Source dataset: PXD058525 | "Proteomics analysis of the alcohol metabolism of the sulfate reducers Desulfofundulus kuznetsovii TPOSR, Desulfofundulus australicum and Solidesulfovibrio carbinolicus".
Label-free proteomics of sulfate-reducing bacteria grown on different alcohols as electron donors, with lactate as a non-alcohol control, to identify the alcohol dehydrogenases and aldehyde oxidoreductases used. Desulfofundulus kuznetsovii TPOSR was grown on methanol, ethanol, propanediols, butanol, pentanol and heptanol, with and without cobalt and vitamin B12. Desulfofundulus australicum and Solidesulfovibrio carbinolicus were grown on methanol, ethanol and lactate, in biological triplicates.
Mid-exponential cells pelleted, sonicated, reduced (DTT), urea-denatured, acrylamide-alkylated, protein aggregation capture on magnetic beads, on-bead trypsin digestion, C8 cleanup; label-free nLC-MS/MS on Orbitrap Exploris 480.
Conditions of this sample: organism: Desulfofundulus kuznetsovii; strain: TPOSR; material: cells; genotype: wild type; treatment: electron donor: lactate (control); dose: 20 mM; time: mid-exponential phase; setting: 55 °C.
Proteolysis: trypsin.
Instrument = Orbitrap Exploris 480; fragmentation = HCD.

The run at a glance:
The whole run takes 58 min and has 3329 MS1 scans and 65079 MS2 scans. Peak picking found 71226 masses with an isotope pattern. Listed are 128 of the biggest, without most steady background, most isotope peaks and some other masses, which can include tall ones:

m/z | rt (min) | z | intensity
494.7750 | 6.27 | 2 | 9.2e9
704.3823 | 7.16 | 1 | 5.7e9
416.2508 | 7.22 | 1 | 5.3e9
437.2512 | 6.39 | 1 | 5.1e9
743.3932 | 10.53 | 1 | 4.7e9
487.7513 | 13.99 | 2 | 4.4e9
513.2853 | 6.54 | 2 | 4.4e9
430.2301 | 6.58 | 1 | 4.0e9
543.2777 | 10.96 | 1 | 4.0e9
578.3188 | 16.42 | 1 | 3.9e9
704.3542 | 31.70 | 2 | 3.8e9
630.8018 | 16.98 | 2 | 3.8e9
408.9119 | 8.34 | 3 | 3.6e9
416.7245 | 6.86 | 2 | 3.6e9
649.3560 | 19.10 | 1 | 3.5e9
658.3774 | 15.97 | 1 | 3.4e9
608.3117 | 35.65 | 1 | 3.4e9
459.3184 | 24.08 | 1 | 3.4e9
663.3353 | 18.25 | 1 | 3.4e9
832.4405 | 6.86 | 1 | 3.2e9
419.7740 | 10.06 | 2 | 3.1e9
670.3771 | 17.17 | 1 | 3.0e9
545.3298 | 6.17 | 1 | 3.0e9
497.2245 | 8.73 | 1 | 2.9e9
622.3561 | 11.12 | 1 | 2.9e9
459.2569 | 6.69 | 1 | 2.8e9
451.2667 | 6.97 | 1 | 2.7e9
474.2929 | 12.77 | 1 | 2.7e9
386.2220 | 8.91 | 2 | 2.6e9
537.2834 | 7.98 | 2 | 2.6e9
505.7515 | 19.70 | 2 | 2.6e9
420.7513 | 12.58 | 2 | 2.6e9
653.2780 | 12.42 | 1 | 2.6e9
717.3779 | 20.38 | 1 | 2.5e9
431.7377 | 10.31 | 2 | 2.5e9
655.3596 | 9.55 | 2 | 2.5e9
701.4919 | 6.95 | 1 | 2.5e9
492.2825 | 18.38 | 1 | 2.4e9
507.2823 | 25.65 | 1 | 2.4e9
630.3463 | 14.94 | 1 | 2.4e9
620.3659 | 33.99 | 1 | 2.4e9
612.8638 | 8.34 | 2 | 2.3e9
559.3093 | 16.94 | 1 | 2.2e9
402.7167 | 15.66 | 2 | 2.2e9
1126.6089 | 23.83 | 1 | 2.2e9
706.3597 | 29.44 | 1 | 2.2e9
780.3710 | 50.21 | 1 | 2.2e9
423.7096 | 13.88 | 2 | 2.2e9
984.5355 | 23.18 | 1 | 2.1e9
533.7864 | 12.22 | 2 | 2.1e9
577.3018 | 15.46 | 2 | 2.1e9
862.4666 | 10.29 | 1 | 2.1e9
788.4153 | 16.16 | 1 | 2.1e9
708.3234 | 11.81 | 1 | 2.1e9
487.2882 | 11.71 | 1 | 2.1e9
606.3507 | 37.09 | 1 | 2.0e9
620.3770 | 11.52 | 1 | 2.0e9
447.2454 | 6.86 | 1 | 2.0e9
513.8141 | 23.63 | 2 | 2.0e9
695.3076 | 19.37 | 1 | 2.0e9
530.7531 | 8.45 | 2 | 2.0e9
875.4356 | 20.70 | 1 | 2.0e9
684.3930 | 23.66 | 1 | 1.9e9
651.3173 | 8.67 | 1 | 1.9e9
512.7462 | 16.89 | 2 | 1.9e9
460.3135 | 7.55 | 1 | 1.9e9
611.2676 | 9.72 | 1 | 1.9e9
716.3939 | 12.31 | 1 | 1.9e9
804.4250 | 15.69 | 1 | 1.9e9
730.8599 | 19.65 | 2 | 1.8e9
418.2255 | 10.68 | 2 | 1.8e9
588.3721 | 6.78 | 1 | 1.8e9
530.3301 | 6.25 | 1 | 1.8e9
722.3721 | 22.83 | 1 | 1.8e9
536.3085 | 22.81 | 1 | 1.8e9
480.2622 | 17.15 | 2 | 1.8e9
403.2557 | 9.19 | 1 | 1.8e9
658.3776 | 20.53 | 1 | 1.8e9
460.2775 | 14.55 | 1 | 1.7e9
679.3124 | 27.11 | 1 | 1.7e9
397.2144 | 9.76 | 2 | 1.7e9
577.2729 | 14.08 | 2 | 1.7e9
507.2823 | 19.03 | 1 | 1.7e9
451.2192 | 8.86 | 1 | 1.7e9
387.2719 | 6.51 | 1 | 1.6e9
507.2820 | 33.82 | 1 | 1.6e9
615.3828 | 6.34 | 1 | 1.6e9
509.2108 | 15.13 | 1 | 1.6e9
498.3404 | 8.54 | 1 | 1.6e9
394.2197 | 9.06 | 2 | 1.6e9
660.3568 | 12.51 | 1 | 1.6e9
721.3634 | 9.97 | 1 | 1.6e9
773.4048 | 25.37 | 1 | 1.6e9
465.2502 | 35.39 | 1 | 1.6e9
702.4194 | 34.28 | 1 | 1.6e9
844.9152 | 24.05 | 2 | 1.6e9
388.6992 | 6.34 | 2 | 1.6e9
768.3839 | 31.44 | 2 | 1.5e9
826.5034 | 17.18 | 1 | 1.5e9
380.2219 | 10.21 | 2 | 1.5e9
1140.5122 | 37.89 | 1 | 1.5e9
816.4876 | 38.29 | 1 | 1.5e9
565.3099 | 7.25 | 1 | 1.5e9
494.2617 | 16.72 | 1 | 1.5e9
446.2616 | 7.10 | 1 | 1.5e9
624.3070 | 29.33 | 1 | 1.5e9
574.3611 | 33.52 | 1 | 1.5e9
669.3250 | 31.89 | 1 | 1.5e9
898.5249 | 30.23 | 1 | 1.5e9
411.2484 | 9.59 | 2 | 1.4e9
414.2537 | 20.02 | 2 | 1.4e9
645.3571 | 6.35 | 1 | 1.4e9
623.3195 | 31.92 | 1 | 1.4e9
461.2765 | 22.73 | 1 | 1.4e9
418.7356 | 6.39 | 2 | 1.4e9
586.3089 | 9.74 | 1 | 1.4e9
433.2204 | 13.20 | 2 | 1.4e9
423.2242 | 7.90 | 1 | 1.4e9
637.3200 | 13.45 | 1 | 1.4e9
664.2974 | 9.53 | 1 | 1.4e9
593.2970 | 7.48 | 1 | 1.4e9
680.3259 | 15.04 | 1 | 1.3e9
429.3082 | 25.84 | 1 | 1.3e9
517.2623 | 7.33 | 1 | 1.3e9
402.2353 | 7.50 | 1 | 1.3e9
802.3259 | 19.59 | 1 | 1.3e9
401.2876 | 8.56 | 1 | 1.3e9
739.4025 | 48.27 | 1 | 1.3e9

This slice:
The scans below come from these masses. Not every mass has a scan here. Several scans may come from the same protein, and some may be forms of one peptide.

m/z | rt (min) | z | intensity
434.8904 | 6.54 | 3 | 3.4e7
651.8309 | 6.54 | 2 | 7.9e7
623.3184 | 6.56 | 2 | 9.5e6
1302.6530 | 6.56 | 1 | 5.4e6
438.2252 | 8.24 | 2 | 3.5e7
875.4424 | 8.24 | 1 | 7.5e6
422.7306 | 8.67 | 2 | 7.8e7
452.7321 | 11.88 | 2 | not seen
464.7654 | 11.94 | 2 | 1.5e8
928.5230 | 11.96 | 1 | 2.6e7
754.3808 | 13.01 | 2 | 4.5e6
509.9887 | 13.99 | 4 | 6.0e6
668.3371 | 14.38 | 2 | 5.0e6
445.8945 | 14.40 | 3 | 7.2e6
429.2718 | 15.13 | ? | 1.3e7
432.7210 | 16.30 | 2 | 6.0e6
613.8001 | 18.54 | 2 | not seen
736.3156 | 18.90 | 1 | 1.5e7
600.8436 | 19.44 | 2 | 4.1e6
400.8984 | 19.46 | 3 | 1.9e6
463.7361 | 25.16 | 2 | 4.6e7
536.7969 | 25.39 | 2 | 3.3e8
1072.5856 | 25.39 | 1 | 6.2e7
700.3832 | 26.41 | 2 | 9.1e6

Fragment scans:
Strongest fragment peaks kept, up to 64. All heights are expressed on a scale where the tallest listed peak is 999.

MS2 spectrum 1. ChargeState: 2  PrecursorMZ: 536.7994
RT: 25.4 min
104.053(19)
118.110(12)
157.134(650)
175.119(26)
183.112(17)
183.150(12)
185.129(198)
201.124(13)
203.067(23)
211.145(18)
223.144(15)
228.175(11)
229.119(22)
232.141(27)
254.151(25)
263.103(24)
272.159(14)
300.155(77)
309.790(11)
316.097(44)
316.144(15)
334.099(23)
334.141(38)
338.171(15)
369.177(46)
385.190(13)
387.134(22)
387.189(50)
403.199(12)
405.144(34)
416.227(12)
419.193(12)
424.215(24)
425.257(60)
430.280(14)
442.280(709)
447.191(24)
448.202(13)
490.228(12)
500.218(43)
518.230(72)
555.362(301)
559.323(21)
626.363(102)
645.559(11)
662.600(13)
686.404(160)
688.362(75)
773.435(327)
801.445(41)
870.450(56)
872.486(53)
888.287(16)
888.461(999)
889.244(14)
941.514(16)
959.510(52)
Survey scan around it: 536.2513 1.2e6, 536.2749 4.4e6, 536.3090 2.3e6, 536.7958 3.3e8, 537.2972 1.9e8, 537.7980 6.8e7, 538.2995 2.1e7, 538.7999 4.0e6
Assignments:
- 175.12: y1
- 232.14: y2
- 442.28: y4
- 555.36: y5
- 686.40: y6
- 773.44: y7
- 888.46: y8
- 185.13: b2
- 300.16: b3
- 387.19: b4
- 518.23: b5
- 870.45: y8-H2O
- 369.18: b4-H2O
- 500.22: b5-H2O
- 157.13: a2
- 272.16: a3
- 183.15: internal IP-CO
- 201.12: internal ID-CO
- 203.07: internal DS
- 211.15: internal IP
- 229.12: internal ID
- 447.19: internal IDSM
- 104.05: Imm-M
Top candidate: AIDSMIPIGR
Confidence: fairly confident
Protein: ATP synthase subunit alpha (atpA, A0A1M6HP06, Desulfofundulus thermosubterraneus)

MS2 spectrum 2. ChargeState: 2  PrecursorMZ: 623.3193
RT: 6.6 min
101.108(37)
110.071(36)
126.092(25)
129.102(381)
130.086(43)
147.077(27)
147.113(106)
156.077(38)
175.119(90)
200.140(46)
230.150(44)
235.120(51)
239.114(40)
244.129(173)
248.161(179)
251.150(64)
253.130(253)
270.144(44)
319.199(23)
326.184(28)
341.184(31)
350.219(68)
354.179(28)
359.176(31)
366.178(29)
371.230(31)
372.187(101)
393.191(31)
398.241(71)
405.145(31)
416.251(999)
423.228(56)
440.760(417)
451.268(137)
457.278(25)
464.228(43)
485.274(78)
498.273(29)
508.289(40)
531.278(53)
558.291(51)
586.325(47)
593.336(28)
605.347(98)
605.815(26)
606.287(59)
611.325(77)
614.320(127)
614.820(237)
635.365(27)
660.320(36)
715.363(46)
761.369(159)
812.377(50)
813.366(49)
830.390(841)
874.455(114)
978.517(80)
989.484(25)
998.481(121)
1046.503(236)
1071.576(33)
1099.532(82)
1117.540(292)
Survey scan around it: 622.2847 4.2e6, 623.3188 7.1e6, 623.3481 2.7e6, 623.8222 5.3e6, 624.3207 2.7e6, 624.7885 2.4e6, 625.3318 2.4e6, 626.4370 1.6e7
Assignments:
- 147.11: y1
- 248.16: y2
- 319.20: y3
- 416.25: y4
- 531.28: y5
- 660.32: y6
- 761.37: y7
- 874.46: y8
- 989.48: y9
- 1046.50: y10
- 1117.54: y11
- 200.14: b2
- 372.19: b4
- 485.27: b5
- 586.33: b6
- 715.36: b7
- 830.39: b8
- 464.23: b9^2
- 998.48: b10
- 1099.53: b11
- 129.10: y1-H2O
- 130.09: y1-NH3
- 230.15: y2-H2O
- 398.24: y4-H2O
- 354.18: b4-H2O
- 812.38: b8-H2O
- 813.37: b8-NH3
- 101.11: a1
- 457.28: a5
- 614.32: prec-H2O^2
- 270.14: internal PAT
Top candidate: KAGDITEDPATK
Confidence: confident
Protein: Quinone-modifying oxidoreductase subunit QmoA (SAMN02745219_03059, A0A1M6L541, Desulfofundulus thermosubterraneus)

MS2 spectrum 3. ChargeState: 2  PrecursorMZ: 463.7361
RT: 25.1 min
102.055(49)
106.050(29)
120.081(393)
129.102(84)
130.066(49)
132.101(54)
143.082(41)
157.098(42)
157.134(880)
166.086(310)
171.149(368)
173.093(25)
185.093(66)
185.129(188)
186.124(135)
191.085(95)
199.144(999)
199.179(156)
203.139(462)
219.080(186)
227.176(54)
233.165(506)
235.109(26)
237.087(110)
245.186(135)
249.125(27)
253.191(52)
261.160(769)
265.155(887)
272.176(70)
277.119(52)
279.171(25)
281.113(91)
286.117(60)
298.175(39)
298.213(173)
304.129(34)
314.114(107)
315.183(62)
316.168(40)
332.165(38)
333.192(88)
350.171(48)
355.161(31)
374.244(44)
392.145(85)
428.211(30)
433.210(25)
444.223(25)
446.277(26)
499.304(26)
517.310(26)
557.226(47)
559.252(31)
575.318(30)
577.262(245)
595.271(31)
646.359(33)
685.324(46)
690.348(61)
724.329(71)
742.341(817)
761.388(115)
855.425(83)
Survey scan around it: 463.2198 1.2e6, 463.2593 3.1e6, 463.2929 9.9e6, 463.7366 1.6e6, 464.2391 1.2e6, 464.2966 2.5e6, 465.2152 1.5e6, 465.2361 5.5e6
Assignments:
- 166.09: y1
- 281.11: y2
- 557.23: y4
- 685.32: y5
- 742.34: y6
- 855.43: y7
- 428.21: y7^2
- 185.13: b2
- 517.31: b5
- 646.36: b6
- 761.39: b7
- 392.15: y3-H2O
- 724.33: y6-H2O
- 499.30: b5-H2O
- 157.13: a2
- 333.19: internal GKF
- 446.28: internal LGKF
- 102.06: Imm-E
- 120.08: Imm-F
Top candidate: ALGKFEDF
Confidence: confident
Protein: a variant or close relative of Quinone-modifying oxidoreductase subunit QmoA (SAMN02745219_03059, A0A1M6L541, Desulfofundulus thermosubterraneus)

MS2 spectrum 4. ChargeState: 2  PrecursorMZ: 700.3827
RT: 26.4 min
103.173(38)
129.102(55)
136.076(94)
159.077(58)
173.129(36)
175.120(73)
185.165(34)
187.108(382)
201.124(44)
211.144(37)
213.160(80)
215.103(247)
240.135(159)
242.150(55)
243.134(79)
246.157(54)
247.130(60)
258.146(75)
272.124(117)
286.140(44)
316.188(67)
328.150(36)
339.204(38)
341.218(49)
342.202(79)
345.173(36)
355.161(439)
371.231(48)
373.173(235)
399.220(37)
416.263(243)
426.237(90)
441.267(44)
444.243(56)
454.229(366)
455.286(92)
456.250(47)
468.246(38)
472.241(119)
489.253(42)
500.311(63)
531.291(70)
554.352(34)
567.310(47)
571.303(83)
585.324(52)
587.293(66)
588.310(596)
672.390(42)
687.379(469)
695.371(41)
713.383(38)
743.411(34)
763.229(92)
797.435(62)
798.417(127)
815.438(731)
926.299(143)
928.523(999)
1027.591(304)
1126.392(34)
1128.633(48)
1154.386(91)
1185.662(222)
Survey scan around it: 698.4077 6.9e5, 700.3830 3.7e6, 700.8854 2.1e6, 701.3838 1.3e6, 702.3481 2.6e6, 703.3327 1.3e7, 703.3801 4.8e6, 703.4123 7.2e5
Assignments:
- 175.12: y1
- 246.16: y2
- 416.26: y4
- 531.29: y5
- 588.31: y6
- 687.38: y7
- 815.44: y8
- 928.52: y9
- 1027.59: y10
- 1128.63: y11
- 1185.66: y12
- 215.10: b2
- 272.12: b3
- 373.17: b4
- 472.24: b5
- 585.32: b6
- 713.38: b7
- 797.44: y8-H2O
- 798.42: y8-NH3
- 399.22: y8-H2O^2
- 456.25: y9-NH3^2
- 355.16: b4-H2O
- 454.23: b5-H2O
- 567.31: b6-H2O
- 695.37: b7-H2O
- 187.11: a2
- 444.24: a5
- 159.08: internal GT
- 173.13: internal TV-CO
- 185.17: internal VI-CO
- 201.12: internal TV
- 213.16: internal VI
- 240.14: internal VGT-H2O
- 242.15: internal IQ
- 258.15: internal VGT
- 286.14: internal DGI
- 341.22: internal VIQ
- 371.23: internal GTVI
Top candidate: DVGTVIQVGDGIAR
Confidence: confident
Protein: ATP synthase subunit alpha (atpA, A0A1M6HP06, Desulfofundulus thermosubterraneus)

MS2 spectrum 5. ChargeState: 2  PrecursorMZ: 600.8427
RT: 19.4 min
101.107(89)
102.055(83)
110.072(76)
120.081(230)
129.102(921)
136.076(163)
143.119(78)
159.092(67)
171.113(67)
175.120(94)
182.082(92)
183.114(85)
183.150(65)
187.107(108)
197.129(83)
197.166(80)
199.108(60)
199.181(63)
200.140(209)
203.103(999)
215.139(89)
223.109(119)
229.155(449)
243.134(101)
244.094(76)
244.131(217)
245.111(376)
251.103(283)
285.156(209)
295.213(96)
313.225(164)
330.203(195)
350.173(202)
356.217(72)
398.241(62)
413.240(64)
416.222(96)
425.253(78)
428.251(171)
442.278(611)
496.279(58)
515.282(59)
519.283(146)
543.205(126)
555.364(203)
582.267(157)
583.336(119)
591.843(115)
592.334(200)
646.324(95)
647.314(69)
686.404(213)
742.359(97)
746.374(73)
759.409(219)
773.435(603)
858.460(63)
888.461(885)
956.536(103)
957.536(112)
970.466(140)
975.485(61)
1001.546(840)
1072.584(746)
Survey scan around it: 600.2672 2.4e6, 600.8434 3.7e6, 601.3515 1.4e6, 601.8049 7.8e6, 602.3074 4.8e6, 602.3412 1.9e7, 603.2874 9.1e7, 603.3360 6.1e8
Compared with scan 1, the neutral mass is about 128.09 Da heavier. The peaks in common include that scan's y1, y4, y5, y6, y7 and y8. Moved by the same mass: scan 1's b3 to 428.25 (b4 here), b4 to 515.28 (b5 here), b5 to 646.32 (b6 here).
Assignments:
- 175.12: y1
- 442.28: y4
- 555.36: y5
- 686.40: y6
- 773.44: y7
- 888.46: y8
- 1001.55: y9
- 1072.58: y10
- 200.14: b2
- 313.23: b3
- 428.25: b4
- 515.28: b5
- 646.32: b6
- 759.41: b7
- 425.25: y4-NH3
- 183.11: b2-NH3
- 295.21: b3-H2O
- 101.11: a1
- 591.84: prec-H2O^2
- 592.33: prec-NH3^2
- 143.12: internal IG-CO
- 171.11: internal IG
Top candidate: KAIDSMIPIGR
Confidence: confident
Protein: ATP synthase subunit alpha (atpA, A0A1M6HP06, Desulfofundulus thermosubterraneus)

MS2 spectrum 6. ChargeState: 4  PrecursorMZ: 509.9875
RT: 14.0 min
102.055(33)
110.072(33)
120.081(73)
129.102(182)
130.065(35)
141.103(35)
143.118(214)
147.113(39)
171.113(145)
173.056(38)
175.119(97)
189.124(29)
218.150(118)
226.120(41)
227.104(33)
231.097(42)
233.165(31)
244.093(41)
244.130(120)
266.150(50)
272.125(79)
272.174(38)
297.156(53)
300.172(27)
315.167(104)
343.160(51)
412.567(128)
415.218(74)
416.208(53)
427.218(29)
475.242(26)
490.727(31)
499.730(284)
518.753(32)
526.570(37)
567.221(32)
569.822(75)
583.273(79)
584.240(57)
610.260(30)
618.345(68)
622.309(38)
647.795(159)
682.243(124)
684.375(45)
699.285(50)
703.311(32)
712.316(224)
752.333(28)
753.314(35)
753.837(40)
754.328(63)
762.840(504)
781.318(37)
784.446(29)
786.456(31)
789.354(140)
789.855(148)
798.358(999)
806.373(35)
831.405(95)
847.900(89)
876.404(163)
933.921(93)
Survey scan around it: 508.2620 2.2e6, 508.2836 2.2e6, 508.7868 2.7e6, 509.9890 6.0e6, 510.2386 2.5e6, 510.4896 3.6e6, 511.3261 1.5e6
Assignments: none
Top candidate: unknown

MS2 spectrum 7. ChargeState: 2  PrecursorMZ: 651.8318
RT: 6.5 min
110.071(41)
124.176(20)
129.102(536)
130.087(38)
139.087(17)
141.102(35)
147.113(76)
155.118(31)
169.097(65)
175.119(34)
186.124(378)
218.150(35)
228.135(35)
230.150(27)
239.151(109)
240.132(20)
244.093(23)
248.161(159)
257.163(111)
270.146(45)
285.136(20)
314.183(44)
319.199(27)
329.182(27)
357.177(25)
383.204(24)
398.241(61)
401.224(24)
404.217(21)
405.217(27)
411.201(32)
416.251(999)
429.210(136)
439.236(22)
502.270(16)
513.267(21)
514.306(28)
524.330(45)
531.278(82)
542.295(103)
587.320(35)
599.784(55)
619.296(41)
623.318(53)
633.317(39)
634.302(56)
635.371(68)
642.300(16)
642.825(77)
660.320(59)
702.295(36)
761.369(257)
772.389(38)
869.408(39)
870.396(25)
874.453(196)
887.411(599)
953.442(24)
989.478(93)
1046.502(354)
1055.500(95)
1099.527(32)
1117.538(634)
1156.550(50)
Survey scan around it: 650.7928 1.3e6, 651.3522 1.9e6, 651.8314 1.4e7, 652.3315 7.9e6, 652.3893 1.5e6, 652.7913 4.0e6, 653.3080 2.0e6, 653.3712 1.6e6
Against scan 2, the neutral mass is about 57.03 Da heavier. The two peak together, so the shorter may have broken off the longer in the ion source. Recurring here: scan 2's y4, y5, y6, y7, y8, y9, y10 and y11. Shifted by that mass: scan 2's b2 to 257.16 (b3 here), b4 to 429.21 (b5 here), b5 to 542.30 (b6 here), b7 to 772.39 (b8 here), b8 to 887.41 (b9 here).
Assignments:
- 147.11: y1
- 248.16: y2
- 319.20: y3
- 416.25: y4
- 531.28: y5
- 660.32: y6
- 761.37: y7
- 874.45: y8
- 989.48: y9
- 1046.50: y10
- 1117.54: y11
- 623.32: y12^2
- 186.12: b2
- 257.16: b3
- 314.18: b4
- 429.21: b5
- 542.30: b6
- 772.39: b8
- 887.41: b9
- 1055.50: b11
- 1156.55: b12
- 129.10: y1-H2O
- 130.09: y1-NH3
- 230.15: y2-H2O
- 398.24: y4-H2O
- 513.27: y5-H2O
- 1099.53: y11-H2O
- 169.10: b2-NH3
- 239.15: b3-H2O
- 240.13: b3-NH3
- 411.20: b5-H2O
- 869.41: b9-H2O
- 642.83: prec-H2O^2
- 244.09: internal AGD
- 270.15: internal PAT
- 357.18: internal AGDI
Top candidate: GKAGDITEDPATK
Confidence: confident
Protein: Quinone-modifying oxidoreductase subunit QmoA (SAMN02745219_03059, A0A1M6L541, Desulfofundulus thermosubterraneus)

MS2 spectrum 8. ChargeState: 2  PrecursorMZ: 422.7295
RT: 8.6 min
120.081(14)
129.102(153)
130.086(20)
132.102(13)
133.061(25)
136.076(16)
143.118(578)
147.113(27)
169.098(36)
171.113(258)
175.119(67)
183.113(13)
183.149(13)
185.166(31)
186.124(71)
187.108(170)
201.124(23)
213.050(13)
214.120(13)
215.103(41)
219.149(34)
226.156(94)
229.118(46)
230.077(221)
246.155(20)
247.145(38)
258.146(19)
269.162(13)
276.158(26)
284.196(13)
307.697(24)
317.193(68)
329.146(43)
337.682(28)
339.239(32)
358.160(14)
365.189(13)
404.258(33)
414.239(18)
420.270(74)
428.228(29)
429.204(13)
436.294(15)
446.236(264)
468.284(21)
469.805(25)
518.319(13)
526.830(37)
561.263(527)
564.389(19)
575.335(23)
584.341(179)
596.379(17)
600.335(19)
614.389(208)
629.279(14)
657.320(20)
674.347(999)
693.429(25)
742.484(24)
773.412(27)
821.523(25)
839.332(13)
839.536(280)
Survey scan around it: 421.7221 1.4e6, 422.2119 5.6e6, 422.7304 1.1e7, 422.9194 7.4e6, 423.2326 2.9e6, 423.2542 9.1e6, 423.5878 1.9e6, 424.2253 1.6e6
Assignments:
- 175.12: y1
- 246.16: y2
- 317.19: y3
- 446.24: y4
- 561.26: y5
- 674.35: y6
- 773.41: y7
- 171.11: b2
- 284.20: b3
- 428.23: y4-H2O
- 657.32: y6-NH3
- 143.12: a2
- 201.12: internal LD-CO
- 229.12: internal LD
- 358.16: internal LDE
Top candidate: AVLDEAAR
Confidence: confident
Protein: Multimeric flavodoxin WrbA (SAMN02745219_01810, A0A1M6GSA8, Desulfofundulus thermosubterraneus)

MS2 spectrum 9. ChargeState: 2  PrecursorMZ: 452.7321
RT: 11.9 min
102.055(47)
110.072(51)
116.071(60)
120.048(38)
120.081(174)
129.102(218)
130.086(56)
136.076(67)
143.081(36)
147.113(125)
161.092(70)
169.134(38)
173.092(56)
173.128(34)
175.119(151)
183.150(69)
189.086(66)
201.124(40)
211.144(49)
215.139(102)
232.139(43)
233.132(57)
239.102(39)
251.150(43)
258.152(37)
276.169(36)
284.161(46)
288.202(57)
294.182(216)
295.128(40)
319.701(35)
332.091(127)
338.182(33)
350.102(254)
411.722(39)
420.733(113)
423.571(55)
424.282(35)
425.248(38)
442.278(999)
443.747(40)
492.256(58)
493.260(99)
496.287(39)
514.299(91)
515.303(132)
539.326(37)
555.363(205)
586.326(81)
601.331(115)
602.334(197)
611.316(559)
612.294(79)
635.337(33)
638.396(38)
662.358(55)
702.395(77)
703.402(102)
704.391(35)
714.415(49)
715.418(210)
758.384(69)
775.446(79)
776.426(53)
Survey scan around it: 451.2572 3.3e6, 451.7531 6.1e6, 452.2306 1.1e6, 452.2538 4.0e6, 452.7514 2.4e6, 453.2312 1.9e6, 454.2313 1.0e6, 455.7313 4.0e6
Relative to scan 1, the neutral mass is about 168.13 Da lighter. Shared peaks include scan 1's y1, y2, y4 and y5. Shifted by that mass: scan 1's b5 to 350.10 (b3 here).
Assignments:
- 175.12: y1
- 232.14: y2
- 442.28: y4
- 555.36: y5
- 702.40: y6
- 350.10: b3
- 425.25: y4-NH3
- 638.40: y6-CH4SO
- 332.09: b3-H2O
- 420.73: prec-CH4SO^2
Top candidate: DSM(ox)IPIGR
Confidence: confident
Protein: ATP synthase subunit alpha (atpA, A0A1M6HP06, Desulfofundulus thermosubterraneus)

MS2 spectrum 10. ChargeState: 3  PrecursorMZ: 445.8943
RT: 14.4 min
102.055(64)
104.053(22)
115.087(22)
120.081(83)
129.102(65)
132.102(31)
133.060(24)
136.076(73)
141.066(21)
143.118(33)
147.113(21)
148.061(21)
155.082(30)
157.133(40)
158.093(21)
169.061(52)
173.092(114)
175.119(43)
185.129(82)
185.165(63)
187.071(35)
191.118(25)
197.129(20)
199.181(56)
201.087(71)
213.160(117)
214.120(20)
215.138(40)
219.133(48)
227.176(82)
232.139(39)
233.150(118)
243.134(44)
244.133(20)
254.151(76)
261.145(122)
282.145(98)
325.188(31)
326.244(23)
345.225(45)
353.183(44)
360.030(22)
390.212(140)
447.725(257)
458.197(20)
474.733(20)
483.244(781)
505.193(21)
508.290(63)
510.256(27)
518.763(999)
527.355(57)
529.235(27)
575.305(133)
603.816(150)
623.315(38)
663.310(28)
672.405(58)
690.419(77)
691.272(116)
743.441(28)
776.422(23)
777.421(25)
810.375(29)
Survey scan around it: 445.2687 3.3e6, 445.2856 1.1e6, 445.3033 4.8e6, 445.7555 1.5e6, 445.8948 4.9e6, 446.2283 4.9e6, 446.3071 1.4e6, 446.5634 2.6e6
Assignments:
- 175.12: y1
- 232.14: y2
- 345.23: y3
- 508.29: y4
- 623.32: y5
- 390.21: y6^2
- 447.73: y7^2
- 483.24: y8^2
- 518.76: y9^2
- 575.31: y10^2
- 603.82: y11^2
- 187.07: b2
- 158.09: y1-NH3
- 474.73: y8-NH3^2
- 169.06: b2-H2O
- 282.15: b3-H2O
- 353.18: b4-H2O
- 810.38: b8-H2O
- 102.06: a1
- 157.13: internal LA-CO
- 185.13: internal LA
- 458.20: internal ADRD
- 136.08: Imm-Y
Top candidate: EGLAADRDYLGR
Confidence: confident
Protein: Histidine--tRNA ligase (hisS, A0A1M6IEE6, Desulfofundulus thermosubterraneus)

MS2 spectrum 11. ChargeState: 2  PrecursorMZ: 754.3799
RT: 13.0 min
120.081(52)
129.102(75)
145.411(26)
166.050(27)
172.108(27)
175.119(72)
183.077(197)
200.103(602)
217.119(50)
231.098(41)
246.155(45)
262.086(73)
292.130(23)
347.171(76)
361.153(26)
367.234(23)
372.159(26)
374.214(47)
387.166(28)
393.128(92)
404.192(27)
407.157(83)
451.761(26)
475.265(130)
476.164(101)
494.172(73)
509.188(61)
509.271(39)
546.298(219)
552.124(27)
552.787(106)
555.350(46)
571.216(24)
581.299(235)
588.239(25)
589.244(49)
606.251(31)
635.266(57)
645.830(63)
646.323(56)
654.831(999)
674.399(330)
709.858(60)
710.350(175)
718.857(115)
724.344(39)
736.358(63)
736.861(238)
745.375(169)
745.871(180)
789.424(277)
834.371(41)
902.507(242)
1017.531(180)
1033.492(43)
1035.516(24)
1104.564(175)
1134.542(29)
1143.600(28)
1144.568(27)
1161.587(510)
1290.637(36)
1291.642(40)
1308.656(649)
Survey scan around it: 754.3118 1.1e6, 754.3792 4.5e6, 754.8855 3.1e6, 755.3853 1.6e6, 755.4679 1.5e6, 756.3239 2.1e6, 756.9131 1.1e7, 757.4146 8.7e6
Assignments:
- 175.12: y1
- 246.16: y2
- 374.21: y3
- 475.27: y4
- 546.30: y5
- 674.40: y6
- 789.42: y7
- 902.51: y8
- 451.76: y8^2
- 1017.53: y9
- 509.27: y9^2
- 1104.56: y10
- 552.79: y10^2
- 1161.59: y11
- 581.30: y11^2
- 1308.66: y12
- 654.83: y12^2
- 718.86: y13^2
- 200.10: b2
- 347.17: b3
- 404.19: b4
- 606.25: b6
- 834.37: b8
- 1033.49: b10
- 1134.54: b11
- 1144.57: y11-NH3
- 1290.64: y12-H2O
- 1291.64: y12-NH3
- 645.83: y12-H2O^2
- 646.32: y12-NH3^2
- 709.86: y13-H2O^2
- 710.35: y13-NH3^2
- 183.08: b2-NH3
- 387.17: b4-NH3
- 588.24: b6-H2O
- 172.11: a2
- 745.38: prec-H2O^2
- 745.87: prec-NH3^2
- 292.13: internal FGS
- 407.16: internal FGSD
- 120.08: Imm-F
Top candidate: AQFGSDLDKATQAR
Confidence: confident
Protein: ATP synthase subunit alpha (atpA, A0A1M6HP06, Desulfofundulus thermosubterraneus)

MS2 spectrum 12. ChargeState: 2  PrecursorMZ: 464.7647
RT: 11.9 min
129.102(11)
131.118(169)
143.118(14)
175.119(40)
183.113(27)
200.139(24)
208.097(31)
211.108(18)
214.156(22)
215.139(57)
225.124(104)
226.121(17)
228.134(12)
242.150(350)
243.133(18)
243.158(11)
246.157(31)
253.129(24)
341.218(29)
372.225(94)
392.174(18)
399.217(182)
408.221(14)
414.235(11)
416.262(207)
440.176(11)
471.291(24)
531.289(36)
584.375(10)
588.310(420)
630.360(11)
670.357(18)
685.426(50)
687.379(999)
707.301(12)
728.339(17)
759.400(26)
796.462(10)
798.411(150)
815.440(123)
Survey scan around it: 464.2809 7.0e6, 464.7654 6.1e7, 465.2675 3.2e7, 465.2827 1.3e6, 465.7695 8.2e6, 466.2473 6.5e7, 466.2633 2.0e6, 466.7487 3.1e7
Relative to scan 4, this peptide measures about 471.24 Da lighter. Recurring here: scan 4's y1, y2, y4, y5, y6, y7 and y8. Shifted by that mass: scan 4's b7 to 242.15 (b2 here).
Assignments:
- 175.12: y1
- 246.16: y2
- 416.26: y4
- 531.29: y5
- 588.31: y6
- 687.38: y7
- 815.44: y8
- 408.22: y8^2
- 242.15: b2
- 341.22: b3
- 670.36: y7-NH3
- 798.41: y8-NH3
- 399.22: y8-H2O^2
- 225.12: b2-NH3
- 214.16: a2
- 200.14: internal QV-CO
- 228.13: internal QV
Top candidate: IQVGDGIAR
Confidence: confident
Protein: ATP synthase subunit alpha (atpA, A0A1M6HP06, Desulfofundulus thermosubterraneus)

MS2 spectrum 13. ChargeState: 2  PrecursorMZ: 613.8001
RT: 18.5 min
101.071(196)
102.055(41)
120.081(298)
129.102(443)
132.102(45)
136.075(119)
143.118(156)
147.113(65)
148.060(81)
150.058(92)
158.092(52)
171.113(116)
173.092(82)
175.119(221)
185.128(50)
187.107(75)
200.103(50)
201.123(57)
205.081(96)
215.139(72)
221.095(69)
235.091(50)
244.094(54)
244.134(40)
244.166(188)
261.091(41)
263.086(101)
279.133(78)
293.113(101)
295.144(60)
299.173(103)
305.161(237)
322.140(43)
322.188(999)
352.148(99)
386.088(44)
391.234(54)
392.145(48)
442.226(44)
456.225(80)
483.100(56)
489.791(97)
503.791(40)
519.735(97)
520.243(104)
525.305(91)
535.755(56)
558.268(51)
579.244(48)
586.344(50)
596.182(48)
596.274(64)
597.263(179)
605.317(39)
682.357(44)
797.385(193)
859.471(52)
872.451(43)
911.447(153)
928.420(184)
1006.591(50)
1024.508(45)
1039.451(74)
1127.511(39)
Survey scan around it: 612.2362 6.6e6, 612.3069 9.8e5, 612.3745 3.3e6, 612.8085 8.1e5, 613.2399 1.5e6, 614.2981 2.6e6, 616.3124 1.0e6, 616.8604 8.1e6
Assignments:
- 147.11: y1
- 244.17: y2
- 391.23: y3
- 682.36: y5
- 797.39: y6
- 928.42: y7
- 1127.51: y9
- 171.11: b2
- 299.17: b3
- 129.10: y1-H2O
- 1039.45: y8-NH3
- 143.12: a2
- 101.07: Imm-Q
- 120.08: Imm-F
- 136.08: Imm-Y
Top candidate: VAQMN(deam)QYFPK
Confidence: confident
Protein: Quinone-modifying oxidoreductase subunit QmoA (SAMN02745219_03059, A0A1M6L541, Desulfofundulus thermosubterraneus)

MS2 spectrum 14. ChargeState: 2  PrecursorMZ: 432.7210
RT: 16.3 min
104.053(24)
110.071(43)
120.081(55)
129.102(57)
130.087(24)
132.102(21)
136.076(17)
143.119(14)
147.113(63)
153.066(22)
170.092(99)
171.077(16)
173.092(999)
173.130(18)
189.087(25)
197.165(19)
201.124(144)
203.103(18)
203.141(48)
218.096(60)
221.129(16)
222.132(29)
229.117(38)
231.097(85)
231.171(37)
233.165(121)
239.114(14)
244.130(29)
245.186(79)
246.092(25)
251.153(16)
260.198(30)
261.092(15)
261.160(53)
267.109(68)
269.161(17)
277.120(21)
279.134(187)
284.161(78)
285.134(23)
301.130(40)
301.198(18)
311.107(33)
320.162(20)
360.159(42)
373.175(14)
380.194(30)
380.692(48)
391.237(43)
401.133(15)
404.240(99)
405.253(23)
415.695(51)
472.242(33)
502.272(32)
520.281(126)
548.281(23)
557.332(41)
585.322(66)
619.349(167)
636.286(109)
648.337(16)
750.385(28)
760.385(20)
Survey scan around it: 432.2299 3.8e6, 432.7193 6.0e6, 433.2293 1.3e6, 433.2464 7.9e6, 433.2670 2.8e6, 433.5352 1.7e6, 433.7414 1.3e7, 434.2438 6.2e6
Assignments:
- 147.11: y1
- 260.20: y2
- 391.24: y3
- 520.28: y4
- 619.35: y5
- 750.39: y6
- 246.09: b2
- 129.10: y1-H2O
- 130.09: y1-NH3
- 502.27: y4-H2O
- 218.10: a2
- 104.05: Imm-M
Top candidate: NMVEMIK
Confidence: fairly confident
Protein: Multimeric flavodoxin WrbA (SAMN02745219_01810, A0A1M6GSA8, Desulfofundulus thermosubterraneus)

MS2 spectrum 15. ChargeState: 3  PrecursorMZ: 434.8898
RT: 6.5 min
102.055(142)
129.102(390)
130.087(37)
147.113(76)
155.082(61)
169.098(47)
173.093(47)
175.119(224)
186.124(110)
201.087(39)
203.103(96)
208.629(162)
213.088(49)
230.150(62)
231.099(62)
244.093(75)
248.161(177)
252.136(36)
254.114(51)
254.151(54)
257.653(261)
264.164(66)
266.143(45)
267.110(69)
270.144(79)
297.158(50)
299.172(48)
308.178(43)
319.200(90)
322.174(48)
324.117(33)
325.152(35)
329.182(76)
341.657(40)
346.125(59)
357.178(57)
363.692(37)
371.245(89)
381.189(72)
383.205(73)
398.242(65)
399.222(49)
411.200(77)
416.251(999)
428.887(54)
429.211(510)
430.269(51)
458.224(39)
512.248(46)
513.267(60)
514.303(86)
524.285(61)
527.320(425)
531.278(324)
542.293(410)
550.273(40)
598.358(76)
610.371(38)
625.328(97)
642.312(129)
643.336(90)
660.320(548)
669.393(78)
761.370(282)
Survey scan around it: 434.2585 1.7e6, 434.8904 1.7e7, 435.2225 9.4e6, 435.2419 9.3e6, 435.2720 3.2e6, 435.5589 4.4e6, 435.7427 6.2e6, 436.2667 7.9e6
Same neutral mass as scan 7, in a different charge state and at about the same time. Shared peaks include scan 7's b6, y1, y2, y3, y4, y5, y6 and y7.
Assignments:
- 147.11: y1
- 248.16: y2
- 319.20: y3
- 416.25: y4
- 208.63: y4^2
- 531.28: y5
- 266.14: y5^2
- 660.32: y6
- 761.37: y7
- 381.19: y7^2
- 186.12: b2
- 429.21: b5
- 542.29: b6
- 643.34: b7
- 322.17: b7^2
- 129.10: y1-H2O
- 130.09: y1-NH3
- 230.15: y2-H2O
- 398.24: y4-H2O
- 399.22: y4-NH3
- 513.27: y5-H2O
- 642.31: y6-H2O
- 550.27: y11-H2O^2
- 169.10: b2-NH3
- 297.16: b4-NH3
- 411.20: b5-H2O
- 524.29: b6-H2O
- 625.33: b7-H2O
- 428.89: prec-H2O^3
- 155.08: internal AT-H2O
- 173.09: internal AT
- 203.10: internal TE-CO
- 213.09: internal DP
- 231.10: internal TE
- 244.09: internal AGD
- 252.14: internal PAT-H2O
- 270.14: internal PAT
- 346.13: internal TED
- 357.18: internal AGDI
- 102.06: Imm-E
Top candidate: GKAGDITEDPATK
Confidence: confident
Protein: Quinone-modifying oxidoreductase subunit QmoA (SAMN02745219_03059, A0A1M6L541, Desulfofundulus thermosubterraneus)

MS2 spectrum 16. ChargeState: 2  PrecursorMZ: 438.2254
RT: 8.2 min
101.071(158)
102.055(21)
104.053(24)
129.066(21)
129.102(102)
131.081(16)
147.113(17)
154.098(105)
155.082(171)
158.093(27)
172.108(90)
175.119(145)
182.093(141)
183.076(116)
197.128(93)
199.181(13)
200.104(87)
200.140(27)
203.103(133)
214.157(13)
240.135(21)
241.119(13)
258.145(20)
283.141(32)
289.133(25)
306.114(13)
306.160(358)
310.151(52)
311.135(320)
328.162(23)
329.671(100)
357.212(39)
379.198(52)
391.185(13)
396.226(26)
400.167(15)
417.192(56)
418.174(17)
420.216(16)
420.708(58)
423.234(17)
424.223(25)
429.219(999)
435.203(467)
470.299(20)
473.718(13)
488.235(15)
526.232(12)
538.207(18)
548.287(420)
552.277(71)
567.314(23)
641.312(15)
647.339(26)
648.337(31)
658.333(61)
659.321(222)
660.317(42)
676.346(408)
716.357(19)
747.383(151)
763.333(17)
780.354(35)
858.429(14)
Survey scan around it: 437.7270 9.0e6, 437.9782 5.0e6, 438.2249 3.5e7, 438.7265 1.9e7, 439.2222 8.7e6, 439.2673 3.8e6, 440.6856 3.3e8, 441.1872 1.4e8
Assignments:
- 175.12: y1
- 306.16: y2
- 435.20: y3
- 548.29: y4
- 676.35: y5
- 747.38: y6
- 200.10: b2
- 328.16: b3
- 158.09: y1-NH3
- 289.13: y2-NH3
- 417.19: y3-H2O
- 418.17: y3-NH3
- 658.33: y5-H2O
- 659.32: y5-NH3
- 329.67: y5-H2O^2
- 182.09: b2-H2O
- 183.08: b2-NH3
- 310.15: b3-H2O
- 311.14: b3-NH3
- 423.23: b4-H2O
- 424.22: b4-NH3
- 552.28: b5-H2O
- 101.07: a1
- 172.11: a2
- 429.22: prec-H2O^2
- 102.06: Imm-E
- 104.05: Imm-M
Top candidate: QAQIEMR
Confidence: confident
Protein: ATP synthase subunit alpha (atpA, A0A1M6HP06, Desulfofundulus thermosubterraneus)

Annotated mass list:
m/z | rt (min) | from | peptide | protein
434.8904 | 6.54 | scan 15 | GKAGDITEDPATK | Quinone-modifying oxidoreductase subunit QmoA (A0A1M6L541)
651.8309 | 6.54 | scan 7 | GKAGDITEDPATK | Quinone-modifying oxidoreductase subunit QmoA (A0A1M6L541)
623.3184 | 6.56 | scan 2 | KAGDITEDPATK | Quinone-modifying oxidoreductase subunit QmoA (A0A1M6L541)
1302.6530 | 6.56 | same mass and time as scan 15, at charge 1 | GKAGDITEDPATK | Quinone-modifying oxidoreductase subunit QmoA (A0A1M6L541)
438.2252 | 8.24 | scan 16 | QAQIEMR | atpA
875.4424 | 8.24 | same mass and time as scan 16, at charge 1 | QAQIEMR | atpA
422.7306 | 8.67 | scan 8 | AVLDEAAR | Multimeric flavodoxin WrbA (A0A1M6GSA8)
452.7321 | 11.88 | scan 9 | DSM(ox)IPIGR | atpA
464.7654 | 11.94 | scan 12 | IQVGDGIAR | atpA
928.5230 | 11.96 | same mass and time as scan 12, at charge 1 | IQVGDGIAR | atpA
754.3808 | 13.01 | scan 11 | AQFGSDLDKATQAR | atpA
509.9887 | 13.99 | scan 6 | unknown | -
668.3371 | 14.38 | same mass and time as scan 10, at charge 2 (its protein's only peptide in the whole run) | EGLAADRDYLGR | hisS (rests on one peptide)
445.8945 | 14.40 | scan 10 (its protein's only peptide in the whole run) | EGLAADRDYLGR | hisS (rests on one peptide)
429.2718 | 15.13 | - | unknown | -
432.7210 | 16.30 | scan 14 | NMVEMIK | Multimeric flavodoxin WrbA (A0A1M6GSA8)
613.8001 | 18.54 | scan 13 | VAQMN(deam)QYFPK | Quinone-modifying oxidoreductase subunit QmoA (A0A1M6L541)
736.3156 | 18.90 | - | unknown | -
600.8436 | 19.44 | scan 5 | KAIDSMIPIGR | atpA
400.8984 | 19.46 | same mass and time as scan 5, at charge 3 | KAIDSMIPIGR | atpA
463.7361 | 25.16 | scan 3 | ALGKFEDF | a variant or close relative of Quinone-modifying oxidoreductase subunit QmoA (A0A1M6L541)
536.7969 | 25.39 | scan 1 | AIDSMIPIGR | atpA
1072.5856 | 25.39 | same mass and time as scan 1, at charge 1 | AIDSMIPIGR | atpA
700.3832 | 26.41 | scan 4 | DVGTVIQVGDGIAR | atpA

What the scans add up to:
- Scans 1, 4, 5, 9, 11, 12 and 16: 7 peptides of ATP synthase subunit alpha (atpA, A0A1M6HP06, Desulfofundulus thermosubterraneus). These scans cover residues 18-38, 155-165 and 400-413 of its 509 residues.
- Scans 2, 3, 7, 13 and 15: 4 peptides of Quinone-modifying oxidoreductase subunit QmoA (SAMN02745219_03059, A0A1M6L541, Desulfofundulus thermosubterraneus) or of its close relatives.
- Scans 8 and 14: 2 peptides of Multimeric flavodoxin WrbA (SAMN02745219_01810, A0A1M6GSA8, Desulfofundulus thermosubterraneus). These scans cover residues 22-29 and 197-203 of its 208 residues.